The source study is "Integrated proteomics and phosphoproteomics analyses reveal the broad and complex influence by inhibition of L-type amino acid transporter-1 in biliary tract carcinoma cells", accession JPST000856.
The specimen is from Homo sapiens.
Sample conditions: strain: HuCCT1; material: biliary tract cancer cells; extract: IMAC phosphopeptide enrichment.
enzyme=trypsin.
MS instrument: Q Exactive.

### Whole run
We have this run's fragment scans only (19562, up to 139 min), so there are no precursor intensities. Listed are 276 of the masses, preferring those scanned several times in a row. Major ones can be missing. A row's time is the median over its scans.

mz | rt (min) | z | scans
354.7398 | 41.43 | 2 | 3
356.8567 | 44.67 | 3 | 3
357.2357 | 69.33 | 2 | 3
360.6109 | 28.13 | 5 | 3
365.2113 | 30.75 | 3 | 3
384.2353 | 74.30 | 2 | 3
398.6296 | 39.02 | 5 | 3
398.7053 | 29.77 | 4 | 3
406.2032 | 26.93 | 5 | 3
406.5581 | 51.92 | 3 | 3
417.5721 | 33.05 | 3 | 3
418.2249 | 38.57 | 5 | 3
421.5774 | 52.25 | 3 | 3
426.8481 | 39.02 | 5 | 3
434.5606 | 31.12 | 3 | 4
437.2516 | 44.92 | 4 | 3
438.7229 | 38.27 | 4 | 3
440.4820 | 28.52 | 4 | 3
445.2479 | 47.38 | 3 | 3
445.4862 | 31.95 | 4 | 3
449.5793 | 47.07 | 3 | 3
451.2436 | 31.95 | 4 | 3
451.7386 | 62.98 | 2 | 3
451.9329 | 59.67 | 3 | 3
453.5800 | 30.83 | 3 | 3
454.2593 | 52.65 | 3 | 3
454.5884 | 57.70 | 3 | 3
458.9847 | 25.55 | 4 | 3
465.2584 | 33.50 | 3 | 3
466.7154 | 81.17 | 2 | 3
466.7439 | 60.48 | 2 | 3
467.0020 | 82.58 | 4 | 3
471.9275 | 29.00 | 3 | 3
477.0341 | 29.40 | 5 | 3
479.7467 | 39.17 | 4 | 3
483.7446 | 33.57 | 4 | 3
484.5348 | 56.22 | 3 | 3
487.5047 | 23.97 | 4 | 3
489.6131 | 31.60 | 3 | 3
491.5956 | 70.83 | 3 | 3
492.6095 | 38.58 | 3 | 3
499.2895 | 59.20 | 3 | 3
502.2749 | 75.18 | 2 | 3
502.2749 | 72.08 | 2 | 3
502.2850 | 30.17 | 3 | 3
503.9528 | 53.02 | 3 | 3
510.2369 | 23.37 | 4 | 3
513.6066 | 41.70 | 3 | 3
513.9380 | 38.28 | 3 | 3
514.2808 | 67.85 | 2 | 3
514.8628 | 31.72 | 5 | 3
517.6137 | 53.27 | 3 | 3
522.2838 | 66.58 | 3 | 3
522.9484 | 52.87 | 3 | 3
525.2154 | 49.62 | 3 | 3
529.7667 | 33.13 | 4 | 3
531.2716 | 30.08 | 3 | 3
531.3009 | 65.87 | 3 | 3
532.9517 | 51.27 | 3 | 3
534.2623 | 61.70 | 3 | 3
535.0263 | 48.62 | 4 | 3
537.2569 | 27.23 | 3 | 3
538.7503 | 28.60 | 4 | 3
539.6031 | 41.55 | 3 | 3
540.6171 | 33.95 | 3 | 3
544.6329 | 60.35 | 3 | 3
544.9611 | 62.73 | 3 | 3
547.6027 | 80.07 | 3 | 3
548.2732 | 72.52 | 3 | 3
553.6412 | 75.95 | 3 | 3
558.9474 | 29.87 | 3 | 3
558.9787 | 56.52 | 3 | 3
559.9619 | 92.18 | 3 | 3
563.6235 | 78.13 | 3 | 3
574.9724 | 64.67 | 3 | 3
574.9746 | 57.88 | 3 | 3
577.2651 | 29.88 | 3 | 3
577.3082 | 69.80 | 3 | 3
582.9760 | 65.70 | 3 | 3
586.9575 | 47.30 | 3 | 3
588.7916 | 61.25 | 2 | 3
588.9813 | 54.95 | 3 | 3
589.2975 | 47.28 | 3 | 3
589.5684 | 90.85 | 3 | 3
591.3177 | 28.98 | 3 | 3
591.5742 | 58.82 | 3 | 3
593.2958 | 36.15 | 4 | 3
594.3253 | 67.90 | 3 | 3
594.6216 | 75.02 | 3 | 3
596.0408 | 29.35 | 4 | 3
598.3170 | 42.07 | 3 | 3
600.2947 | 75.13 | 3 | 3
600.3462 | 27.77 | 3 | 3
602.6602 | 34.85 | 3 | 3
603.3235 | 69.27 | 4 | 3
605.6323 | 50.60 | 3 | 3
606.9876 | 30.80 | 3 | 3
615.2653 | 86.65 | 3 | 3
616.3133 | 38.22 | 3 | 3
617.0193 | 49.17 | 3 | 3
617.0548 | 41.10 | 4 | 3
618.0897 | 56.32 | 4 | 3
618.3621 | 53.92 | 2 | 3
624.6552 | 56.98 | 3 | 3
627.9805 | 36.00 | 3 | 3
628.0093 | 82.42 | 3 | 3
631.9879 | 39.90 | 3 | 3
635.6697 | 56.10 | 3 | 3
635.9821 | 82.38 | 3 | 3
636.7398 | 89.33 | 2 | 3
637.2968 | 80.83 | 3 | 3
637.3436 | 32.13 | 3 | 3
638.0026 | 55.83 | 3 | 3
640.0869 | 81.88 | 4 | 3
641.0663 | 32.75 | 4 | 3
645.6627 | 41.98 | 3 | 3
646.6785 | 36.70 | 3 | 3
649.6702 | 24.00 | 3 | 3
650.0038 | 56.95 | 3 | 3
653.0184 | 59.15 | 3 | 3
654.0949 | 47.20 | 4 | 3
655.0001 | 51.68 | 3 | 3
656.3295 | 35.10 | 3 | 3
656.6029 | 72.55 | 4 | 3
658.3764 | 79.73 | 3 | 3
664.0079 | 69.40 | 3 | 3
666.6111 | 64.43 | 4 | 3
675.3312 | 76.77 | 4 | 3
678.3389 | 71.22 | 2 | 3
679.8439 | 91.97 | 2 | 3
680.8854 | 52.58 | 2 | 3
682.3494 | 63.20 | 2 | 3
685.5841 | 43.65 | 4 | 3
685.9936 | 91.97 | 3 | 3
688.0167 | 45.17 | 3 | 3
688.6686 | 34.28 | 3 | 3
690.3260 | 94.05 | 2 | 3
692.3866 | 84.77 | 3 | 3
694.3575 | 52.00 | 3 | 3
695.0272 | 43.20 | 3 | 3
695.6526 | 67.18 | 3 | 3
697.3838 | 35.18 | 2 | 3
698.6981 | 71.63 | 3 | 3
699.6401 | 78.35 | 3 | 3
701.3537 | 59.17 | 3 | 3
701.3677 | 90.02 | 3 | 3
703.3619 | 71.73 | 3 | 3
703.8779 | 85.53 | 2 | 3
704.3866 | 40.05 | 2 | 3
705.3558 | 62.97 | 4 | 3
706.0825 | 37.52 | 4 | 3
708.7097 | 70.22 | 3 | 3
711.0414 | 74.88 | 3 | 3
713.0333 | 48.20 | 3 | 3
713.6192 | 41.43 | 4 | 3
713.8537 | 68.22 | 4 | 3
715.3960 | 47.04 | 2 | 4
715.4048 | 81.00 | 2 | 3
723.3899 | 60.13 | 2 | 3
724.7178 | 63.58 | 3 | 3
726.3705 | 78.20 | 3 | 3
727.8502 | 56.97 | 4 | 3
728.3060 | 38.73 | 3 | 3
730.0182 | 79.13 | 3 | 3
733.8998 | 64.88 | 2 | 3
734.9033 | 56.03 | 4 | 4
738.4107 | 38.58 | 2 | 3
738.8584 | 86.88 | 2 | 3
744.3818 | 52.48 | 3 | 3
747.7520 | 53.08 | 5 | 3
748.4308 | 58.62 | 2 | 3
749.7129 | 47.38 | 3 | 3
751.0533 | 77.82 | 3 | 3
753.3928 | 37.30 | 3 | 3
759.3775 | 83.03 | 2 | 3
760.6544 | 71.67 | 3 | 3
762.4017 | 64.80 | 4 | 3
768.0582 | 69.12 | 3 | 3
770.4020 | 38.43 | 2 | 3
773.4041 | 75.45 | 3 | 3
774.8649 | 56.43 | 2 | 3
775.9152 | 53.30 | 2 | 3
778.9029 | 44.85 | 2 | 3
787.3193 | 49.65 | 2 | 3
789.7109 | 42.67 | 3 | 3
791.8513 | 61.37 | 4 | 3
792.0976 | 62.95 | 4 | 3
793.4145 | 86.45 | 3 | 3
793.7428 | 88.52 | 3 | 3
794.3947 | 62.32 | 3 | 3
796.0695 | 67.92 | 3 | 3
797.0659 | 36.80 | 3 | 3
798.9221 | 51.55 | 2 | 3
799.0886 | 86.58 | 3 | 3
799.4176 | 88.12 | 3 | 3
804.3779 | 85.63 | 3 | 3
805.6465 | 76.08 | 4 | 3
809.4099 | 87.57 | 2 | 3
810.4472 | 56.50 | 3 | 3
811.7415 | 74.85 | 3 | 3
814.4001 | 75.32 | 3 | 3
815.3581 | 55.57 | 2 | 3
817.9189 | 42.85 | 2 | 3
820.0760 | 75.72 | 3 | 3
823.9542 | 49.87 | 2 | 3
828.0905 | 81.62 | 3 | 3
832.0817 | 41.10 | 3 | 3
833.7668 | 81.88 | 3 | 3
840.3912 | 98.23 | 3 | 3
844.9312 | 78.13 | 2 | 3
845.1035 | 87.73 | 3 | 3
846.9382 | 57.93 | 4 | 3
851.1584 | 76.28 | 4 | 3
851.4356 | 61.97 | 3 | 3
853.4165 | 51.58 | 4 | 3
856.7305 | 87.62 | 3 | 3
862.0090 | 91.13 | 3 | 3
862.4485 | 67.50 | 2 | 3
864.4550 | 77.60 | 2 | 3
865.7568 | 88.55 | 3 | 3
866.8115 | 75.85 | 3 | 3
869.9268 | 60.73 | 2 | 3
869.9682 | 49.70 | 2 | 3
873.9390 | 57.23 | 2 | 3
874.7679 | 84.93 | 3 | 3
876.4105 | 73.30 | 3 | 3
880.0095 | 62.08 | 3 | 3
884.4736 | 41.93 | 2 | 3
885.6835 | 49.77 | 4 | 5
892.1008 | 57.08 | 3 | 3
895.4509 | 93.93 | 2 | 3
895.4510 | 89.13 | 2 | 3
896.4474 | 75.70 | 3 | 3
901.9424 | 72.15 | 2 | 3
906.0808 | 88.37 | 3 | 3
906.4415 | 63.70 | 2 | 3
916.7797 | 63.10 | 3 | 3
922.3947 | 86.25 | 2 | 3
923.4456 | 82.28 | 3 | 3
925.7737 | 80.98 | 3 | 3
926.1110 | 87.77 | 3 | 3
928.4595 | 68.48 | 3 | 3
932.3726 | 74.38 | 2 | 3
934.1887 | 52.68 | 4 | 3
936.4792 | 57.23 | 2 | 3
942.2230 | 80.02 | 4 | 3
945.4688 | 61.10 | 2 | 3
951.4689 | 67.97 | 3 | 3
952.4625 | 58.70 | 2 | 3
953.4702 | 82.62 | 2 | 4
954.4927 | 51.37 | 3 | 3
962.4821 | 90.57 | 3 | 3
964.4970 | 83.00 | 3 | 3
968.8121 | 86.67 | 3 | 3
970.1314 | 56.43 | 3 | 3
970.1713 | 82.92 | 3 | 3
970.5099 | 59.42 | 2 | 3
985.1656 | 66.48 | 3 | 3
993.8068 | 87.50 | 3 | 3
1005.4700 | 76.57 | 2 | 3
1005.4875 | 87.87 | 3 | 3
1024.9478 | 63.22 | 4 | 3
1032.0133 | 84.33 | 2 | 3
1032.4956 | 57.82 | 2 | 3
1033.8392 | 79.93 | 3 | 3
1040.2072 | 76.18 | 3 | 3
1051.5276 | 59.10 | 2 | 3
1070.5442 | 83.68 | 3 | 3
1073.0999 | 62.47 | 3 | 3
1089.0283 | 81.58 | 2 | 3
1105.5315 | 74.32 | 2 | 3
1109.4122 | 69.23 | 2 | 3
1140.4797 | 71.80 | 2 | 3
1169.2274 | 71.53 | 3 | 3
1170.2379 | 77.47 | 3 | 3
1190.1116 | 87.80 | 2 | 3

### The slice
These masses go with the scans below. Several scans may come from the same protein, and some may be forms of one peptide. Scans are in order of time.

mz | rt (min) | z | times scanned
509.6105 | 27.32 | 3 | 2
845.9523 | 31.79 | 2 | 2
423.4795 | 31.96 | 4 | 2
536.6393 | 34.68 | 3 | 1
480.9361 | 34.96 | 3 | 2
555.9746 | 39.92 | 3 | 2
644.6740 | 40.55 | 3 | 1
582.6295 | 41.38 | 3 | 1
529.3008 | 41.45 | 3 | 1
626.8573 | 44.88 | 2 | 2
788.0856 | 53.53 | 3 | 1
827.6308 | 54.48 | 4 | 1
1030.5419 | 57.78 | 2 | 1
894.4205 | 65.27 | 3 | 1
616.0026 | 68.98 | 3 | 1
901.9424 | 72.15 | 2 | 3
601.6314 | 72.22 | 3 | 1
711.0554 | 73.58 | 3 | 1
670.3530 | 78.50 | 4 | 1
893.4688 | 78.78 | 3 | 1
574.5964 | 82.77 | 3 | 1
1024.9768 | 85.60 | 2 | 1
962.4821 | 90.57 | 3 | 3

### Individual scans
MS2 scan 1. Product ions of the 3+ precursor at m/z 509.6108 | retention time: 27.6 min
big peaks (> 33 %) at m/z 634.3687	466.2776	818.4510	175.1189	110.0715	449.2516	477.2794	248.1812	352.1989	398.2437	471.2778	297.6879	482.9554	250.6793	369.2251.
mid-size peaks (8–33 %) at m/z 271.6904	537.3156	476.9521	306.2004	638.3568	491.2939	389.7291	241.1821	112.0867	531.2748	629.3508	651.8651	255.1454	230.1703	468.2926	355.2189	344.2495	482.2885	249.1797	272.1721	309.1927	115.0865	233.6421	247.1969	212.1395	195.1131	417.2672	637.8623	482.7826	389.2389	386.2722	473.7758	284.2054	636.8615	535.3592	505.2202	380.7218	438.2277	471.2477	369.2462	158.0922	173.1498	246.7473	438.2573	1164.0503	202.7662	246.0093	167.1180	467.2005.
Ranking: {"(+229.16)-RRS(+79.97)PSPAPPPR": "98%"}
Fragment annotation: 175.1189 (y1 +R) | 272.1721 (y2 +P) | 369.2251 (y3 +P) | 466.2776 (y4 +P) | 233.6421 (y4²⁺) | 537.3156 (y5 +A) | 634.3687 (y6 +P) | 818.4510 (y8 +PS) | 386.2722 (b1 +(+229.16)-R) | 271.6904 (b2²⁺ +R) | 531.2748 (b7²⁺) | 158.0922 (y1-NH3) | 255.1454 (y2-NH3) | 352.1989 (y3-NH3) | 449.2516 (y4-NH3) | 306.2004 (b3-H3PO4²⁺) | 398.2437 (b5-H3PO4²⁺) | 438.2277 (b5-H2O²⁺) | 482.2885 (b7-H3PO4²⁺) | 476.9521 (precursor-H3PO4³⁺) | 167.1180 (PP-CO internal) | 195.1131 (PP internal) | 112.0867 (imm(R-NH3)) | 230.1703 (cleaved tag)

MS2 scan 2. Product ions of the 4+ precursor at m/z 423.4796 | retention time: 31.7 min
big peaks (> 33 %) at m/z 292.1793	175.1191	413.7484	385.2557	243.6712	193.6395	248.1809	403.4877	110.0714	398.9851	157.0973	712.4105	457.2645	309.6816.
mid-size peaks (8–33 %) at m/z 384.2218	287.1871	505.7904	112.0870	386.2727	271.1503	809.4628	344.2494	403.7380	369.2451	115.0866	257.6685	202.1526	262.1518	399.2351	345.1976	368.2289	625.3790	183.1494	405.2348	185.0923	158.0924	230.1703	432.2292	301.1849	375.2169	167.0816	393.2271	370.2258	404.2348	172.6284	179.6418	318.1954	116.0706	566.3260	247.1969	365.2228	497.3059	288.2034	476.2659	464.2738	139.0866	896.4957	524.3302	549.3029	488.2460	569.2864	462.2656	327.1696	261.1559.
Ranking: {"(+229.16)-RQS(+79.97)PSPSTRPIR": "99%"}
Fragment annotation: 175.1191 (y1 +R) | 288.2034 (y2 +I) | 385.2557 (y3 +P) | 365.2228 (y6²⁺ +STR) | 413.7484 (y7²⁺ +P) | 457.2645 (y8²⁺ +S) | 505.7904 (y9²⁺ +P) | 386.2727 (b1 +(+229.16)-R) | 193.6395 (b1²⁺) | 257.6685 (b2²⁺ +Q) | 158.0924 (y1-NH3) | 368.2289 (y3-NH3) | 524.3302 (y4-NH3) | 625.3790 (y5-NH3) | 712.4105 (y6-NH3) | 809.4628 (y7-NH3) | 405.2348 (y7-NH3²⁺) | 896.4957 (y8-NH3) | 497.3059 (b2-NH3) | 292.1793 (b3-H3PO4²⁺) | 384.2218 (b5-H3PO4²⁺) | 476.2659 (b7-H3PO4²⁺) | 398.9851 (precursor-H3PO4⁴⁺) | 157.0973 (PS-CO internal) | 167.0816 (PS-H2O internal) | 185.0923 (PS internal) | 112.0870 (imm(R-NH3)) | 230.1703 (cleaved tag) | 399.2351 (precursor-H3PO4⁴⁺ 13C)

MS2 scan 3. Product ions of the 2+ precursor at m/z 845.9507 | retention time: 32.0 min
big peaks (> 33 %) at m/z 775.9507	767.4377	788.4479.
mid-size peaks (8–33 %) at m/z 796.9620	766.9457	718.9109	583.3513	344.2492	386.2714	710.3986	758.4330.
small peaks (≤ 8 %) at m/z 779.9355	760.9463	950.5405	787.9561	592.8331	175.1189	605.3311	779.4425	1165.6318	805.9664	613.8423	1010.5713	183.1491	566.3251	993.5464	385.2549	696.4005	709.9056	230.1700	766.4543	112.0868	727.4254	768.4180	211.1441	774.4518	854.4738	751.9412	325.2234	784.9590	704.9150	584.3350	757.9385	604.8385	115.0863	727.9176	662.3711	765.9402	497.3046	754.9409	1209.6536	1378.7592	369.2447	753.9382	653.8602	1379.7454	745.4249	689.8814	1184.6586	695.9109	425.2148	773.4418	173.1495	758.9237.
Same neutral mass as scan 2, at another charge and at about the same time. Shared peaks include that scan's b1, y1 and y3.
Ranking: {"(+229.16)-RQS(+79.97)PSPSTRPIR": "75%", "(+229.16)-RQSPSPS(+79.97)TRPIR": "5%"}
Fragment annotation (first sequence): 175.1189 (y1 +R) | 385.2549 (y3 +PI) | 1010.5713 (y9) | 386.2714 (b1 +(+229.16)-R) | 993.5464 (y9-NH3) | 497.3046 (b2-NH3) | 583.3513 (b3-H3PO4) | 767.4377 (b5-H3PO4) | 604.8385 (b9-H3PO4²⁺) | 709.9056 (b11-H3PO4²⁺) | 796.9620 (precursor-H3PO4²⁺) | 112.0868 (imm(R-NH3)) | 230.1700 (cleaved tag)

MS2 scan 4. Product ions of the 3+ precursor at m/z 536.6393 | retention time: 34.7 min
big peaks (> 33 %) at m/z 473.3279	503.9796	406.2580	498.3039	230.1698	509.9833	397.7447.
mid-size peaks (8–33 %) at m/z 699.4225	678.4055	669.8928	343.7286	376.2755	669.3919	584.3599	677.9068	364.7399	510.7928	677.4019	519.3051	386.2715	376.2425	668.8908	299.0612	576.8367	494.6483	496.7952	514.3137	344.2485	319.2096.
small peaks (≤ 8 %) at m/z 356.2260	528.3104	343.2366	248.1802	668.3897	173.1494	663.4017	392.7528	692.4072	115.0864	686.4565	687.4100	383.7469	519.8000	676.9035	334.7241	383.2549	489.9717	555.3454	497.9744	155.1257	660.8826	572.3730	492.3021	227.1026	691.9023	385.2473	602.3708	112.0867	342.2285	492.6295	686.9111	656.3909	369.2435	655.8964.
Ranking: {"(+229.16)-RVSRT(+79.97)PEPK(+229.16)": "99%"}
Fragment annotation: 376.2755 (y1 +K(+229.16)) | 473.3279 (y2 +P) | 602.3708 (y3 +E) | 699.4225 (y4 +P) | 386.2715 (b1 +(+229.16)-R) | 572.3730 (b3 +VS) | 364.7399 (b4²⁺ +R) | 584.3599 (y3-H2O) | 555.3454 (b3-NH3) | 356.2260 (b4-NH3²⁺) | 406.2580 (b5-H3PO4²⁺) | 519.3051 (b7-H3PO4²⁺) | 503.9796 (precursor-H3PO4³⁺) | 112.0867 (imm(R-NH3)) | 230.1698 (cleaved tag)

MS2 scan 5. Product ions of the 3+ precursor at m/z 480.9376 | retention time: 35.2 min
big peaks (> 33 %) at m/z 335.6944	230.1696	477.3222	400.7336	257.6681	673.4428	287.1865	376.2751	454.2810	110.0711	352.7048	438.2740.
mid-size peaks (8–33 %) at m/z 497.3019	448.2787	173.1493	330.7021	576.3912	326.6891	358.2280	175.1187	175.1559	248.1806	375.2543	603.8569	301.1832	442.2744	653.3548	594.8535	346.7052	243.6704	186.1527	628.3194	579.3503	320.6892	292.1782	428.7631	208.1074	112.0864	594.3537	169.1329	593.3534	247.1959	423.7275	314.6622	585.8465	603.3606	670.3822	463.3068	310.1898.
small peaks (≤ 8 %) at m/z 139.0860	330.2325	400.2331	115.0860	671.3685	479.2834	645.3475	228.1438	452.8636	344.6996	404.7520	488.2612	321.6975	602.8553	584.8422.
Ranking: {"(+229.16)-QRSS(+79.97)PVTK(+229.16)": "70%", "(+229.16)-QRS(+79.97)SPVTK(+229.16)": "25%"}
Fragment annotation (first sequence): 376.2751 (y1 +K(+229.16)) | 477.3222 (y2 +T) | 576.3912 (y3 +V) | 673.4428 (y4 +P) | 358.2280 (b1 +(+229.16)-Q) | 257.6681 (b2²⁺ +R) | 301.1832 (b3²⁺ +S) | 497.3019 (b2-NH3) | 292.1782 (b3-H2O²⁺) | 670.3822 (b4-H3PO4) | 335.6944 (b4-H3PO4²⁺) | 330.2325 (a1) | 448.2787 (precursor-H3PO4³⁺) | 112.0864 (imm(R-NH3)) | 230.1696 (cleaved tag)

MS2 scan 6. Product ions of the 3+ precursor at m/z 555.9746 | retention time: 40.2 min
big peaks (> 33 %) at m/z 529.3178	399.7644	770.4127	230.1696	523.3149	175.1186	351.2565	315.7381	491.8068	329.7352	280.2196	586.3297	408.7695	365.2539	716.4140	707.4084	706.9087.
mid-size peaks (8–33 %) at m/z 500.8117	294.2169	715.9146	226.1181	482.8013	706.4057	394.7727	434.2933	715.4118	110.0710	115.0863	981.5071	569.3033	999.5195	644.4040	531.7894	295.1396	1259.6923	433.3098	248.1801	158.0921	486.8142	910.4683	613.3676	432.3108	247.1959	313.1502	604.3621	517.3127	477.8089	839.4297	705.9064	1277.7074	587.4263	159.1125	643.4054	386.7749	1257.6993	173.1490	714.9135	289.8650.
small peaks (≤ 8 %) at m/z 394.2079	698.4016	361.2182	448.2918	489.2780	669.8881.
Ranking: {"(+229.16)-K(+229.16)AAS(+79.97)PSPQSVR": "98%"}
Fragment annotation: 175.1186 (y1 +R) | 361.2182 (y3 +SV) | 489.2780 (y4 +Q) | 586.3297 (y5 +P) | 770.4127 (y7 +PS) | 587.4263 (b1 +(+229.16)-K(+229.16)) | 294.2169 (b1²⁺) | 329.7352 (b2²⁺ +A) | 365.2539 (b3²⁺ +A) | 158.0921 (y1-NH3) | 569.3033 (y5-NH3) | 839.4297 (y8-H3PO4) | 910.4683 (y9-H3PO4) | 981.5071 (y10-H3PO4) | 399.7644 (b4-H3PO4²⁺) | 448.2918 (b5-H3PO4²⁺) | 491.8068 (b6-H3PO4²⁺) | 531.7894 (b6-H2O²⁺) | 604.3621 (b8-H3PO4²⁺) | 523.3149 (precursor-H3PO4³⁺) | 295.1396 (SPQ-H2O internal) | 313.1502 (SPQ internal) | 230.1696 (cleaved tag)

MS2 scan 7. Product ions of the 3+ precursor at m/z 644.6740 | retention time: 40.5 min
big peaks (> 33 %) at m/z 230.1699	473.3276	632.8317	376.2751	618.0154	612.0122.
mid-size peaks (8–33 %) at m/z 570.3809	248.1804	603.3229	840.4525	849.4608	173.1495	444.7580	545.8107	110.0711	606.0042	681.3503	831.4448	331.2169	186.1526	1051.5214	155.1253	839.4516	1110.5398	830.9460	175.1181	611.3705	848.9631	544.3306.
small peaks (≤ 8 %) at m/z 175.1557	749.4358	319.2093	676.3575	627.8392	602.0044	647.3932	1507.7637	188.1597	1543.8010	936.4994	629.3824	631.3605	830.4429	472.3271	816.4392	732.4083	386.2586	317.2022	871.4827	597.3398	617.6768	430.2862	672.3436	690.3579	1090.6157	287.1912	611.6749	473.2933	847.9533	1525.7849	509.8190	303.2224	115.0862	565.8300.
Ranking: {"(+229.16)-TGK(+229.16)TEDDSS(+79.97)PK(+229.16)": "75%", "(+229.16)-TGK(+229.16)TEDDS(+79.97)SPK(+229.16)": "10%"}
Fragment annotation (first sequence): 376.2751 (y1 +K(+229.16)) | 473.3276 (y2 +P) | 331.2169 (b1 +(+229.16)-T) | 1090.6157 (b6) | 545.8107 (b6²⁺) | 603.3229 (b7²⁺ +D) | 629.3824 (y4-H3PO4) | 681.3503 (b9-H3PO4²⁺) | 303.2224 (a1) | 612.0122 (precursor-H3PO4³⁺) | 230.1699 (cleaved tag)

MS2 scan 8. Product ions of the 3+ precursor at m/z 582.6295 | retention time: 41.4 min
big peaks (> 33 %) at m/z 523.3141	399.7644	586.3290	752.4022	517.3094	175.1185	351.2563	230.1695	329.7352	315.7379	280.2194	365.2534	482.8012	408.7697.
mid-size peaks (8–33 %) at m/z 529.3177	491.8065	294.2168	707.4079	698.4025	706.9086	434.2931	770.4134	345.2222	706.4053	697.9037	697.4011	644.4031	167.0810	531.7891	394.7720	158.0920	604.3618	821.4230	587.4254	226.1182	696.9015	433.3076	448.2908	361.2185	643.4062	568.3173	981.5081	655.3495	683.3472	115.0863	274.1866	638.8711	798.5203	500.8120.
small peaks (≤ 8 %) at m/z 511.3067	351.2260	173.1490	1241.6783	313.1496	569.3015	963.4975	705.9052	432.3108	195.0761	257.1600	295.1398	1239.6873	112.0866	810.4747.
Against scan 6, the neutral mass is about 79.96 Da heavier. Shared peaks include scan 6's b1, b1²⁺, b2²⁺, b3²⁺, y1, y3 and y5.
Ranking: {"(+229.16)-K(+229.16)AAS(+79.97)PS(+79.97)PQSVR": "99%"}
Fragment annotation: 175.1185 (y1 +R) | 274.1866 (y2 +V) | 361.2185 (y3 +S) | 586.3290 (y5 +PQ) | 587.4254 (b1 +(+229.16)-K(+229.16)) | 294.2168 (b1²⁺) | 329.7352 (b2²⁺ +A) | 365.2534 (b3²⁺ +A) | 158.0920 (y1-NH3) | 257.1600 (y2-NH3) | 568.3173 (y5-H2O) | 569.3015 (y5-NH3) | 655.3495 (y6-H3PO4) | 752.4022 (y7-H3PO4) | 798.5203 (b4-H3PO4) | 399.7644 (b4-H3PO4²⁺) | 448.2908 (b5-H3PO4²⁺) | 531.7891 (b6-H3PO4²⁺) | 295.1398 (PQS-H2O internal) | 313.1496 (PQS internal) | 112.0866 (imm(R-NH3)) | 230.1695 (cleaved tag)

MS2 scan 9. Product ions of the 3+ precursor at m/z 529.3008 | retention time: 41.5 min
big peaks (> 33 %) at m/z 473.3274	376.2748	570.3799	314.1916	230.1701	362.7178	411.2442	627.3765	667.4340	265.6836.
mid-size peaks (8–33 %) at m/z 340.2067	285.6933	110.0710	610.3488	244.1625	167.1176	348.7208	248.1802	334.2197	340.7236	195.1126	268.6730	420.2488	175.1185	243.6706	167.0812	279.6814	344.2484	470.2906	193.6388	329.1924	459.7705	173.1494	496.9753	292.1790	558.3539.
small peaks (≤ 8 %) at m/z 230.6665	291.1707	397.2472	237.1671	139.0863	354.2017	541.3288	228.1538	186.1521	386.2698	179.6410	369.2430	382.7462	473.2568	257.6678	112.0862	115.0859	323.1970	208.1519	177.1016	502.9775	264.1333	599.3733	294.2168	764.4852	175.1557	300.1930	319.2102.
Ranking: {"(+229.16)-RTAS(+79.97)PPPPPK(+229.16)": "99%"}
Fragment annotation: 376.2748 (y1 +K(+229.16)) | 473.3274 (y2 +P) | 237.1671 (y2²⁺) | 570.3799 (y3 +P) | 285.6933 (y3²⁺) | 667.4340 (y4 +P) | 334.2197 (y4²⁺) | 764.4852 (y5 +P) | 382.7462 (y5²⁺) | 386.2698 (b1 +(+229.16)-R) | 193.6388 (b1²⁺) | 244.1625 (b2²⁺ +T) | 558.3539 (b3 +A) | 279.6814 (b3²⁺) | 470.2906 (b2-NH3) | 541.3288 (b3-NH3) | 627.3765 (b4-H3PO4) | 314.1916 (b4-H3PO4²⁺) | 362.7178 (b5-H3PO4²⁺) | 411.2442 (b6-H3PO4²⁺) | 459.7705 (b7-H3PO4²⁺) | 167.1176 (PP-CO internal) | 195.1126 (PP internal) | 112.0862 (imm(R-NH3)) | 230.1701 (cleaved tag)

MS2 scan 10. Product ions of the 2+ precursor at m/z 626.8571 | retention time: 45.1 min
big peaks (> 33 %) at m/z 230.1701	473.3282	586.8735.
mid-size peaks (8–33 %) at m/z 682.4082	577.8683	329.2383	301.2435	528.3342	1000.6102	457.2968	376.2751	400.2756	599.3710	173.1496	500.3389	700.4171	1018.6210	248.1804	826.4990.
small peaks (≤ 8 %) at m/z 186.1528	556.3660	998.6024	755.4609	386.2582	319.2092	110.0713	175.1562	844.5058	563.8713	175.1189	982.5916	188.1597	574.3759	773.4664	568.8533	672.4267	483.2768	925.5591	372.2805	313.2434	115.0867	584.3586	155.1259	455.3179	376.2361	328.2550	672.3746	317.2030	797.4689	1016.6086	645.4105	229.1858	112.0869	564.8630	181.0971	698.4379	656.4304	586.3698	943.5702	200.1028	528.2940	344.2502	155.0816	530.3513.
Ranking: {"(+229.16)-VAGAAT(+79.97)PK(+229.16)": "99%"}
Fragment annotation: 376.2751 (y1 +K(+229.16)) | 473.3282 (y2 +P) | 329.2383 (b1 +(+229.16)-V) | 400.2756 (b2 +A) | 457.2968 (b3 +G) | 528.3342 (b4 +A) | 599.3710 (b5 +A) | 455.3179 (y2-H2O) | 556.3660 (y3-H3PO4) | 698.4379 (y5-H3PO4) | 755.4609 (y6-H3PO4) | 826.4990 (y7-H3PO4) | 682.4082 (b6-H3PO4) | 301.2435 (a1) | 372.2805 (a2) | 500.3389 (a4) | 577.8683 (precursor-H3PO4²⁺) | 200.1028 (AGA internal) | 230.1701 (cleaved tag)

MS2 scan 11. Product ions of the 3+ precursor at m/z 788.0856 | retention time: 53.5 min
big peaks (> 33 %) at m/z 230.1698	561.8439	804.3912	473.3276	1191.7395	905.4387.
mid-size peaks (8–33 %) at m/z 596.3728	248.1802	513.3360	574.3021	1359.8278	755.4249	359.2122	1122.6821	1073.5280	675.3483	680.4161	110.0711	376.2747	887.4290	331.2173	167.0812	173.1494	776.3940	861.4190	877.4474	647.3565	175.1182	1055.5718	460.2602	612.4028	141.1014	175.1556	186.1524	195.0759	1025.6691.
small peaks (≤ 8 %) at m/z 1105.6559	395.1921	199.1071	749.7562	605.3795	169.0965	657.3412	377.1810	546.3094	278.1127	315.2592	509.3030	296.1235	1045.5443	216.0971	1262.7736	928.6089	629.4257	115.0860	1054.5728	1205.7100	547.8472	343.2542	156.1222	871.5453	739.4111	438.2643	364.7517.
Ranking: {"(+229.16)-ETNTETPAPS(+79.97)PTVVRPK(+229.16)": "99%"}
Fragment annotation: 376.2747 (y1 +K(+229.16)) | 473.3276 (y2 +P) | 629.4257 (y3 +R) | 364.7517 (y4²⁺ +V) | 928.6089 (y6 +TV) | 1025.6691 (y7 +P) | 513.3360 (y7²⁺) | 359.2122 (b1 +(+229.16)-E) | 460.2602 (b2 +T) | 574.3021 (b3 +N) | 675.3483 (b4 +T) | 804.3912 (b5 +E) | 905.4387 (b6 +T) | 1073.5280 (b8 +PA) | 612.4028 (y3-NH3) | 547.8472 (y8-H3PO4²⁺) | 1191.7395 (y9-H3PO4) | 596.3728 (y9-H3PO4²⁺) | 1262.7736 (y10-H3PO4) | 1359.8278 (y11-H3PO4) | 680.4161 (y11-H3PO4²⁺) | 657.3412 (b4-H2O) | 887.4290 (b6-H2O) | 331.2173 (a1) | 546.3094 (a3) | 647.3565 (a4) | 776.3940 (a5) | 877.4474 (a6) | 755.4249 (precursor-H3PO4³⁺) | 141.1014 (PA-CO internal) | 169.0965 (PA internal) | 199.1071 (TP internal) | 216.0971 (TN internal) | 230.1698 (cleaved tag)

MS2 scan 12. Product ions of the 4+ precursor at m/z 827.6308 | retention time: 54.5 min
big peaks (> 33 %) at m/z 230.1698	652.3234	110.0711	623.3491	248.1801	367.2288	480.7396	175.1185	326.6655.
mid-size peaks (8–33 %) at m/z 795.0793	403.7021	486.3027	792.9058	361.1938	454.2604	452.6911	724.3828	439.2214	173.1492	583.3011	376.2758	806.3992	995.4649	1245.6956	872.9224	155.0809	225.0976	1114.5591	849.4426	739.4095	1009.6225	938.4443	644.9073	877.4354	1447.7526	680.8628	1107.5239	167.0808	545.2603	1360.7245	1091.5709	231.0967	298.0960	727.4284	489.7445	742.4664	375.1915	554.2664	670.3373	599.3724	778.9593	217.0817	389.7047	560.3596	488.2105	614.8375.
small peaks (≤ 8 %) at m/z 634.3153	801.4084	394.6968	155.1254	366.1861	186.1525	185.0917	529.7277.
Ranking: {"(+229.16)-HSES(+79.97)PGATELNMC(+57.02)HSN(+0.98)C(+57.02)QNK(+229.16)PTLR": "90%"}
Fragment annotation: 175.1185 (y1 +R) | 486.3027 (y4 +PTL) | 1245.6956 (y8) | 623.3491 (y8²⁺) | 1360.7245 (y9 +N(+0.98)) | 680.8628 (y9²⁺) | 1447.7526 (y10 +S) | 724.3828 (y10²⁺) | 792.9058 (y11²⁺ +H) | 872.9224 (y12²⁺ +C(+57.02)) | 938.4443 (y13²⁺ +M) | 995.4649 (y14²⁺ +N) | 367.2288 (b1 +(+229.16)-H) | 454.2604 (b2 +S) | 583.3011 (b3 +E) | 452.6911 (b6²⁺ +S(+79.97)PG) | 488.2105 (b7²⁺ +A) | 614.8375 (y8-NH3²⁺) | 652.3234 (b4-H3PO4) | 326.6655 (b4-H3PO4²⁺) | 375.1915 (b5-H3PO4²⁺) | 806.3992 (b6-H3PO4) | 403.7021 (b6-H3PO4²⁺) | 877.4354 (b7-H3PO4) | 439.2214 (b7-H3PO4²⁺) | 489.7445 (b8-H3PO4²⁺) | 529.7277 (b8-H2O²⁺) | 1107.5239 (b9-H3PO4) | 554.2664 (b9-H3PO4²⁺) | 155.0809 (PG internal) | 217.0817 (SE internal) | 225.0976 (HS internal) | 231.0967 (TE internal) | 298.0960 (C(+57.02)H internal) | 110.0711 (imm(H)) | 230.1698 (cleaved tag)

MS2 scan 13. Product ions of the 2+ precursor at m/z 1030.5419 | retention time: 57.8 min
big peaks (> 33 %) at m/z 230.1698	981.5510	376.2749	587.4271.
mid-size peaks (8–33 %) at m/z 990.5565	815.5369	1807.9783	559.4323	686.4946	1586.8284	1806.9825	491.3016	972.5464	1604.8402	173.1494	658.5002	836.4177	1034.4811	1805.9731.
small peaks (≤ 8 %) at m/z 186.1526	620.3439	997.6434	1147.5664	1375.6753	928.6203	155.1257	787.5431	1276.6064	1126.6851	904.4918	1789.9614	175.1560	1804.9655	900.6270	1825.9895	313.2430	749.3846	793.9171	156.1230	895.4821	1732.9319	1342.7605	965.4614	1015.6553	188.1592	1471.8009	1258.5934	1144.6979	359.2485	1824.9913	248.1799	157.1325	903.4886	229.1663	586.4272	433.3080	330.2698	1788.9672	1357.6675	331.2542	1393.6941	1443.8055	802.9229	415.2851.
Ranking: {"(+229.16)-K(+229.16)VELS(+79.97)ESEEDK(+229.16)": "95%"}
Fragment annotation: 376.2749 (y1 +K(+229.16)) | 491.3016 (y2 +D) | 620.3439 (y3 +E) | 749.3846 (y4 +E) | 836.4177 (y5 +S) | 965.4614 (y6 +E) | 587.4271 (b1 +(+229.16)-K(+229.16)) | 686.4946 (b2 +V) | 815.5369 (b3 +E) | 928.6203 (b4 +L) | 359.2485 (y1-NH3) | 1034.4811 (y7-H3PO4) | 1147.5664 (y8-H3PO4) | 1276.6064 (y9-H3PO4) | 1375.6753 (y10-H3PO4) | 997.6434 (b5-H3PO4) | 1126.6851 (b6-H3PO4) | 1342.7605 (b8-H3PO4) | 1471.8009 (b9-H3PO4) | 1586.8284 (b10-H3PO4) | 793.9171 (b10-H3PO4²⁺) | 559.4323 (a1) | 658.5002 (a2) | 787.5431 (a3) | 900.6270 (a4) | 981.5510 (precursor-H3PO4²⁺) | 230.1698 (cleaved tag)

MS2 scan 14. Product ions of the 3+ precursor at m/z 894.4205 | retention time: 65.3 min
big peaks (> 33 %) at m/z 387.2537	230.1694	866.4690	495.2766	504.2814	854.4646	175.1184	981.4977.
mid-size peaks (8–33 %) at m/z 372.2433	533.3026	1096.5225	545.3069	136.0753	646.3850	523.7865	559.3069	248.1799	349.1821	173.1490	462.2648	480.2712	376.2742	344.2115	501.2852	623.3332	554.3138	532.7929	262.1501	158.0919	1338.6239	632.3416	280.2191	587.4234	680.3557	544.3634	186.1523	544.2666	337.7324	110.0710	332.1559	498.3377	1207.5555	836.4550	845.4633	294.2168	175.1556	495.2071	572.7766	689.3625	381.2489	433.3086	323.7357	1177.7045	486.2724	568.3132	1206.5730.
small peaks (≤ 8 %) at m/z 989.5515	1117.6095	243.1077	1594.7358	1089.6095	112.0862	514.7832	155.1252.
Ranking: {"(+229.16)-K(+229.16)SS(+79.97)MDGAQNQDDGYLALSSR": "85%", "(+229.16)-K(+229.16)S(+79.97)SMDGAQNQDDGYLALSSR": "5%"}
Fragment annotation (first sequence): 175.1184 (y1 +R) | 262.1501 (y2 +S) | 349.1821 (y3 +S) | 462.2648 (y4 +L) | 533.3026 (y5 +A) | 646.3850 (y6 +L) | 866.4690 (y8 +GY) | 981.4977 (y9 +D) | 1096.5225 (y10 +D) | 1338.6239 (y12 +NQ) | 1594.7358 (y15 +GAQ) | 587.4234 (b1 +(+229.16)-K(+229.16)) | 294.2168 (b1²⁺) | 337.7324 (b2²⁺ +S) | 544.2666 (b5²⁺ +S(+79.97)MD) | 572.7766 (b6²⁺ +G) | 158.0919 (y1-NH3) | 332.1559 (y3-NH3) | 1206.5730 (y11-H2O) | 1207.5555 (y11-NH3) | 372.2433 (b3-H3PO4²⁺) | 989.5515 (b5-H3PO4) | 495.2766 (b5-H3PO4²⁺) | 523.7865 (b6-H3PO4²⁺) | 1117.6095 (b7-H3PO4) | 559.3069 (b7-H3PO4²⁺) | 623.3332 (b8-H3PO4²⁺) | 680.3557 (b9-H3PO4²⁺) | 243.1077 (QN internal) | 112.0862 (imm(R-NH3)) | 136.0753 (imm(Y)) | 230.1694 (cleaved tag)

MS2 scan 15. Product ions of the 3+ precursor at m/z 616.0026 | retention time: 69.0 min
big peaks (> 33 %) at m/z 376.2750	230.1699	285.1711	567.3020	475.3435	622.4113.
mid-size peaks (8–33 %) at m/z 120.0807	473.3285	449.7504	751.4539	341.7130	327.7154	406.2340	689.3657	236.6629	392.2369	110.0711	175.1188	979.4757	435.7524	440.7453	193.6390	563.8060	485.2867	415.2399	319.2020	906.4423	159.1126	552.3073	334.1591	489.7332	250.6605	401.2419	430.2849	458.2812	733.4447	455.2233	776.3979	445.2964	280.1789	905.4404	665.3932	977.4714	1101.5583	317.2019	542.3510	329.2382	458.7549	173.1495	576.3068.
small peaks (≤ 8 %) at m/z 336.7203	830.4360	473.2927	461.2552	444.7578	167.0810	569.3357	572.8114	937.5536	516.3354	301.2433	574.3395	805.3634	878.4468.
Ranking: {"(+229.16)-RNS(+79.97)LESVEFVK(+229.16)": "99%"}
Fragment annotation: 376.2750 (y1 +K(+229.16)) | 475.3435 (y2 +V) | 622.4113 (y3 +F) | 751.4539 (y4 +E) | 937.5536 (y6 +SV) | 193.6390 (b1²⁺ +(+229.16)-R) | 250.6605 (b2²⁺ +N) | 334.1591 (b3²⁺ +S(+79.97)) | 455.2233 (b5²⁺ +LE) | 733.4447 (y4-H2O) | 569.3357 (b3-H3PO4) | 285.1711 (b3-H3PO4²⁺) | 341.7130 (b4-H3PO4²⁺) | 406.2340 (b5-H3PO4²⁺) | 449.7504 (b6-H3PO4²⁺) | 489.7332 (b6-H2O²⁺) | 563.8060 (b8-H3PO4²⁺) | 120.0807 (imm(F)) | 230.1699 (cleaved tag)

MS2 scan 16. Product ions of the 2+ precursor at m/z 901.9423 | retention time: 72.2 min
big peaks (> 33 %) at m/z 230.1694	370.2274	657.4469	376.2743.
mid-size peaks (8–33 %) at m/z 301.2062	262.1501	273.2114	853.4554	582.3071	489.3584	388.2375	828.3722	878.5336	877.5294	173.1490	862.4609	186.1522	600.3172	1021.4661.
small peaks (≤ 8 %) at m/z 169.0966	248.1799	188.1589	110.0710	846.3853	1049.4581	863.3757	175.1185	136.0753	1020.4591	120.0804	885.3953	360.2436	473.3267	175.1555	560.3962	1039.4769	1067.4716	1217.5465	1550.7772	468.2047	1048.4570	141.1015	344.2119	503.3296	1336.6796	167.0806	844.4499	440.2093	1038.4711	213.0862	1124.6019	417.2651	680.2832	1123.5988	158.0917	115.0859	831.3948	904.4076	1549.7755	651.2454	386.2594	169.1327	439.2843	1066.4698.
Ranking: {"(+229.16)-AS(+79.97)PDMDGYPALK(+229.16)": "99%"}
Fragment annotation: 376.2743 (y1 +K(+229.16)) | 489.3584 (y2 +L) | 560.3962 (y3 +A) | 657.4469 (y4 +P) | 877.5294 (y6 +GY) | 1123.5988 (y8 +MD) | 301.2062 (b1 +(+229.16)-A) | 468.2047 (b2 +S(+79.97)) | 680.2832 (b4 +PD) | 370.2274 (b2-H3PO4) | 582.3071 (b4-H3PO4) | 828.3722 (b6-H3PO4) | 885.3953 (b7-H3PO4) | 1048.4570 (b8-H3PO4) | 273.2114 (a1) | 440.2093 (a2) | 141.1015 (PA-CO internal) | 169.0966 (PA internal) | 213.0862 (PD internal) | 136.0753 (imm(Y)) | 230.1694 (cleaved tag) | 878.5336 (y6 13C) | 1124.6019 (y8 13C)

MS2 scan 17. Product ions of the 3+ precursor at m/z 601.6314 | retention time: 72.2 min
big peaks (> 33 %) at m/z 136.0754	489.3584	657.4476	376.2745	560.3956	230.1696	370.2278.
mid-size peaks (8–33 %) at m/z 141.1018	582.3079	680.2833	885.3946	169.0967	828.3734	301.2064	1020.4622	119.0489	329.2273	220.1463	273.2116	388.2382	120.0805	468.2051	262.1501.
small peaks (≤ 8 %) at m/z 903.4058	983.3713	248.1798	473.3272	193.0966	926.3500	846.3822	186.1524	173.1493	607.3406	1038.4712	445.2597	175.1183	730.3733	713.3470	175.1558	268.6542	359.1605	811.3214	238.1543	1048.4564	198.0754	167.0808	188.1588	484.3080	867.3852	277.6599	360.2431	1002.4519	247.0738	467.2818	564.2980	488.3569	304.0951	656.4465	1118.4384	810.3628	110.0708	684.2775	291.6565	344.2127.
Same neutral mass as scan 16, in a different charge state and at about the same time. Recurring here: scan 16's b1, b2, b4, y1, y2, y3 and y4.
Ranking: {"(+229.16)-AS(+79.97)PDMDGYPALK(+229.16)": "99%"}
Fragment annotation: 376.2745 (y1 +K(+229.16)) | 489.3584 (y2 +L) | 560.3956 (y3 +A) | 657.4476 (y4 +P) | 329.2273 (y4²⁺) | 301.2064 (b1 +(+229.16)-A) | 468.2051 (b2 +S(+79.97)) | 680.2833 (b4 +PD) | 811.3214 (b5 +M) | 926.3500 (b6 +D) | 983.3713 (b7 +G) | 370.2278 (b2-H3PO4) | 467.2818 (b3-H3PO4) | 582.3079 (b4-H3PO4) | 713.3470 (b5-H3PO4) | 828.3734 (b6-H3PO4) | 885.3946 (b7-H3PO4) | 1048.4564 (b8-H3PO4) | 273.2116 (a1) | 141.1018 (PA-CO internal) | 169.0967 (PA internal) | 247.0738 (DM internal) | 304.0951 (MDG internal) | 136.0754 (imm(Y)) | 230.1696 (cleaved tag)

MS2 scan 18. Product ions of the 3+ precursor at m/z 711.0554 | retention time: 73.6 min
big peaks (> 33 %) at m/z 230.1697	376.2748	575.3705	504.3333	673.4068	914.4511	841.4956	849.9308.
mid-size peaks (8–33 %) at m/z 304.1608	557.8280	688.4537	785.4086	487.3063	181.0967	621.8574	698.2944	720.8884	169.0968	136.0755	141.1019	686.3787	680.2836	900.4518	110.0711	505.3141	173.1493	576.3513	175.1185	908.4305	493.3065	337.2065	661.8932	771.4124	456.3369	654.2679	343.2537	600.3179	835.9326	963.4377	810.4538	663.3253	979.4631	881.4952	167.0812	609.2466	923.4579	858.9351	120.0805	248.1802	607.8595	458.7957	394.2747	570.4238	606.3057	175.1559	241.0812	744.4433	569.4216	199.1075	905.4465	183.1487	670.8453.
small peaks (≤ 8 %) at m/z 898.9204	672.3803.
Ranking: {"(+229.16)-S(+79.97)ETAPLAPTIPAPAEK(+229.16)": "80%", "(+229.16)-SET(+79.97)APLAPTIPAPAEK(+229.16)": "20%"}
Fragment annotation (first sequence): 376.2748 (y1 +K(+229.16)) | 505.3141 (y2 +E) | 576.3513 (y3 +A) | 673.4068 (y4 +P) | 337.2065 (y4²⁺) | 744.4433 (y5 +A) | 841.4956 (y6 +P) | 698.2944 (b4) | 908.4305 (b6 +PL) | 979.4631 (b7 +A) | 487.3063 (y2-H2O) | 609.2466 (b3-H2O) | 600.3179 (b4-H3PO4) | 680.2836 (b4-H2O) | 810.4538 (b6-H3PO4) | 881.4952 (b7-H3PO4) | 230.1697 (cleaved tag)

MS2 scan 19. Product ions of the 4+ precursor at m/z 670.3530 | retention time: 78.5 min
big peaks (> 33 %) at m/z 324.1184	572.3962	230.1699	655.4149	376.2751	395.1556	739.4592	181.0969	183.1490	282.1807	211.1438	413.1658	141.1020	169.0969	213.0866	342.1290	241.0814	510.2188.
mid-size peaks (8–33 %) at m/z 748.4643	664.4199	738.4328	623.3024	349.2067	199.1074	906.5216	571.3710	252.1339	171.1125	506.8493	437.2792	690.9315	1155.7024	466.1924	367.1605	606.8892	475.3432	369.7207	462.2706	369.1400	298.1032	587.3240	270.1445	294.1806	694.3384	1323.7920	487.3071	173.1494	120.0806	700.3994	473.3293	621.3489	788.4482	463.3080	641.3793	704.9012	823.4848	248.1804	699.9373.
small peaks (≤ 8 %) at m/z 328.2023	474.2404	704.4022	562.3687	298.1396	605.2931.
Ranking: {"(+42.01)-S(+79.97)ETAPLAPTIPAPAEK(+229.16)T(+79.97)PVK(+229.16)": "75%", "(+42.01)-SET(+79.97)APLAPTIPAPAEK(+229.16)T(+79.97)PVK(+229.16)": "20%"}
Fragment annotation (first sequence): 376.2751 (y1 +K(+229.16)) | 475.3432 (y2 +V) | 572.3962 (y3 +P) | 704.4022 (y8²⁺) | 788.4482 (y10²⁺ +PA) | 506.8493 (y5-H3PO4²⁺) | 571.3710 (y6-H3PO4²⁺) | 606.8892 (y7-H3PO4²⁺) | 655.4149 (y8-H3PO4²⁺) | 690.9315 (y9-H3PO4²⁺) | 739.4592 (y10-H3PO4²⁺) | 241.0814 (b2-H3PO4) | 342.1290 (b3-H3PO4) | 413.1658 (b4-H3PO4) | 510.2188 (b5-H3PO4) | 623.3024 (b6-H3PO4) | 694.3384 (b7-H3PO4) | 252.1339 (TAP-H2O internal) | 270.1445 (TAP internal) | 282.1807 (APL internal) | 298.1396 (PAE internal) | 823.4848 (PAPAEK(+229.16) internal) | 230.1699 (cleaved tag) | 704.9012 (y8²⁺ 13C)

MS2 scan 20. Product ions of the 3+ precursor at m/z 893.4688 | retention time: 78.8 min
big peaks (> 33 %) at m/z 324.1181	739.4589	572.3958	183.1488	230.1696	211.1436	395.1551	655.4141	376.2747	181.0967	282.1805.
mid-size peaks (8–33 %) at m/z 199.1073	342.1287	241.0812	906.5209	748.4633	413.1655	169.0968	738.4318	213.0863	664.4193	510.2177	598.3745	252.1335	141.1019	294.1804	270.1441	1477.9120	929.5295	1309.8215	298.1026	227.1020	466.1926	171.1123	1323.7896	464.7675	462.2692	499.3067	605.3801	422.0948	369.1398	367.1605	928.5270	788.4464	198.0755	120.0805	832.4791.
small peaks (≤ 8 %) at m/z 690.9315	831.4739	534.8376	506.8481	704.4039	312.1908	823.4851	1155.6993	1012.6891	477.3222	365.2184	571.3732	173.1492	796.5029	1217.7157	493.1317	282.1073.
Ranking: {"(+42.01)-S(+79.97)ETAPLAPTIPAPAEK(+229.16)T(+79.97)PVK(+229.16)": "90%", "(+42.01)-SET(+79.97)APLAPTIPAPAEK(+229.16)T(+79.97)PVK(+229.16)": "10%"}
Fragment annotation (first sequence): 376.2747 (y1 +K(+229.16)) | 572.3958 (y3 +PV) | 704.4039 (y8²⁺) | 788.4464 (y10²⁺ +PA) | 1012.6891 (y5-H3PO4) | 506.8481 (y5-H3PO4²⁺) | 571.3732 (y6-H3PO4²⁺) | 1309.8215 (y8-H3PO4) | 655.4141 (y8-H3PO4²⁺) | 690.9315 (y9-H3PO4²⁺) | 1477.9120 (y10-H3PO4) | 739.4589 (y10-H3PO4²⁺) | 241.0812 (b2-H3PO4) | 342.1287 (b3-H3PO4) | 422.0948 (b3-H2O) | 413.1655 (b4-H3PO4) | 493.1317 (b4-H2O) | 510.2177 (b5-H3PO4) | 252.1335 (TAP-H2O internal) | 270.1441 (TAP internal) | 282.1805 (APL internal) | 294.1804 (PTI-H2O internal) | 312.1908 (PTI internal) | 823.4851 (PAPAEK(+229.16) internal) | 230.1696 (cleaved tag)

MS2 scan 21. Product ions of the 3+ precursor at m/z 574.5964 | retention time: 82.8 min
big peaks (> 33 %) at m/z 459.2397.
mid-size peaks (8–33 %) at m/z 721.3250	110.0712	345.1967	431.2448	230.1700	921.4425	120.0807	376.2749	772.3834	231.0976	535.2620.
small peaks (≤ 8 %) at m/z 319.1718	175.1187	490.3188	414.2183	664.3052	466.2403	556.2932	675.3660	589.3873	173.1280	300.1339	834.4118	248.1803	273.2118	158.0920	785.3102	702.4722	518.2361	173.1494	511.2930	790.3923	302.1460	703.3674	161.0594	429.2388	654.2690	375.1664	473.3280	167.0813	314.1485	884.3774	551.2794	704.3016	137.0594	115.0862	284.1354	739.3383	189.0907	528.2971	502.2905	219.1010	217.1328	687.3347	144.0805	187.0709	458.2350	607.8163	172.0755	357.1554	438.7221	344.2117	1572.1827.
Ranking: {"(+229.16)-DNPFSLGES(+79.97)FGSR": "99%"}
Fragment annotation: 175.1187 (y1 +R) | 319.1718 (y3 +GS) | 466.2403 (y4 +F) | 345.1967 (b1 +(+229.16)-D) | 459.2397 (b2 +N) | 556.2932 (b3 +P) | 703.3674 (b4 +F) | 790.3923 (b5 +S) | 158.0920 (y1-NH3) | 302.1460 (y3-NH3) | 535.2620 (y5-H3PO4) | 664.3052 (y6-H3PO4) | 721.3250 (y7-H3PO4) | 834.4118 (y8-H3PO4) | 921.4425 (y9-H3PO4) | 772.3834 (b5-H2O) | 431.2448 (a2) | 528.2971 (a3) | 675.3660 (a4) | 187.0709 (GE internal) | 120.0807 (imm(F)) | 230.1700 (cleaved tag)

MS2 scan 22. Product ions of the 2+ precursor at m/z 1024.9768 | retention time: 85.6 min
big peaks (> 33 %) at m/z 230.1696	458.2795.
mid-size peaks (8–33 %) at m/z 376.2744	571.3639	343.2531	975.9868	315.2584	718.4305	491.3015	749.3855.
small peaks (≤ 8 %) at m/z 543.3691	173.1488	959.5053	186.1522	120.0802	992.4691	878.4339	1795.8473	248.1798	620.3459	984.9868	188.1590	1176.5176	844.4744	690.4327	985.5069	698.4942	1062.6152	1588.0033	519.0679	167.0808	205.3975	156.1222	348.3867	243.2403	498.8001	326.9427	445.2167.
Ranking: unidentified

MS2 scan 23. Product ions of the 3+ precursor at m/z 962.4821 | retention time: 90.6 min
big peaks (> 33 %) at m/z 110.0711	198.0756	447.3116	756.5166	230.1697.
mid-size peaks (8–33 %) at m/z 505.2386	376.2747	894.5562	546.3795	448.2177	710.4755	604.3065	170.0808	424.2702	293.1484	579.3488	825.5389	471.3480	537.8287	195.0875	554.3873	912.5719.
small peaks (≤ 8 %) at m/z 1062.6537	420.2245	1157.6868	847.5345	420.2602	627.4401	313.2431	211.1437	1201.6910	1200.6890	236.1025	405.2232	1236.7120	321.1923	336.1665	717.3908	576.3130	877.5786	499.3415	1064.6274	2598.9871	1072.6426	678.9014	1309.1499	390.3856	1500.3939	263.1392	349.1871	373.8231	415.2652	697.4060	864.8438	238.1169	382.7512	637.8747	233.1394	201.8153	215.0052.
Ranking: unassigned

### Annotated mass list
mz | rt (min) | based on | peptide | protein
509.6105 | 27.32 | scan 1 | (+229.16)-RRS(+79.97)PSPAPPPR | SRRM1
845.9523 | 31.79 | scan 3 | (+229.16)-RQS(+79.97)PSPSTRPIR (site uncertain) | SRRM1
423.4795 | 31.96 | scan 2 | (+229.16)-RQS(+79.97)PSPSTRPIR | SRRM1
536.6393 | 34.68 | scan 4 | (+229.16)-RVSRT(+79.97)PEPK(+229.16) | SRRM1
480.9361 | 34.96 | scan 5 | (+229.16)-QRSS(+79.97)PVTK(+229.16) (site uncertain) | SRRM1
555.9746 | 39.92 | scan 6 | (+229.16)-K(+229.16)AAS(+79.97)PSPQSVR | SRRM1
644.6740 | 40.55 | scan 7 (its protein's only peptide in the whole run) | (+229.16)-TGK(+229.16)TEDDSS(+79.97)PK(+229.16) (site uncertain) | SLC16A7 (rests on one peptide)
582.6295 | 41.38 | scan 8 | (+229.16)-K(+229.16)AAS(+79.97)PS(+79.97)PQSVR | SRRM1
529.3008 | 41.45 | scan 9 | (+229.16)-RTAS(+79.97)PPPPPK(+229.16) | SRRM1
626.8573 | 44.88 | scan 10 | (+229.16)-VAGAAT(+79.97)PK(+229.16) | H1-3
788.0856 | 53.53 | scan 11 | (+229.16)-ETNTETPAPS(+79.97)PTVVRPK(+229.16) | WWC1
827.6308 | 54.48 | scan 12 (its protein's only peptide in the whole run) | (+229.16)-HSES(+79.97)PGATELNMC(+57.02)HSN(+0.98)C(+57.02)QNK(+229.16)PTLR | MIS18BP1 (rests on one peptide)
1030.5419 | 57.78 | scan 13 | (+229.16)-K(+229.16)VELS(+79.97)ESEEDK(+229.16) | SRRM1
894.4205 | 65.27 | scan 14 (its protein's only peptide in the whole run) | (+229.16)-K(+229.16)SS(+79.97)MDGAQNQDDGYLALSSR (site uncertain) | NAV2 (rests on one peptide)
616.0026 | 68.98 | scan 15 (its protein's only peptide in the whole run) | (+229.16)-RNS(+79.97)LESVEFVK(+229.16) | INSYN2B (rests on one peptide)
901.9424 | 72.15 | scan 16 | (+229.16)-AS(+79.97)PDMDGYPALK(+229.16) | WWC1
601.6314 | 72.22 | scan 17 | (+229.16)-AS(+79.97)PDMDGYPALK(+229.16) | WWC1
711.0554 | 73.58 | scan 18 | (+229.16)-S(+79.97)ETAPLAPTIPAPAEK(+229.16) (site uncertain) | H1-3
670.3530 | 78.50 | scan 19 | (+42.01)-S(+79.97)ETAPLAPTIPAPAEK(+229.16)T(+79.97)PVK(+229.16) (site uncertain) | H1-3
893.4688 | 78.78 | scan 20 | (+42.01)-S(+79.97)ETAPLAPTIPAPAEK(+229.16)T(+79.97)PVK(+229.16) (site uncertain) | H1-3
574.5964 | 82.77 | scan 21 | (+229.16)-DNPFSLGES(+79.97)FGSR | ARFGAP2
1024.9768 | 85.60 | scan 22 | no label | -
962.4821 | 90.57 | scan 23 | no label | -

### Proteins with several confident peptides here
- Scans 1, 2, 3, 4, 5, 6, 8, 9 and 13: 7 peptides of Serine/arginine repetitive matrix protein 1 (SRRM1, Q8IYB3). These scans cover residues 459-469, 558-568, 613-622, 643-650, 711-731 and 735-745 of its 904 residues.
- Scans 10, 18, 19 and 20: 3 peptides of Histone H1.3 (H1-3, P16402). These scans cover residues 2-21 and 142-149 of its 221 residues.
- Scans 11, 16 and 17: 2 peptides of Protein KIBRA (WWC1, Q8IX03). These scans cover residues 875-886 and 890-906 of its 1113 residues.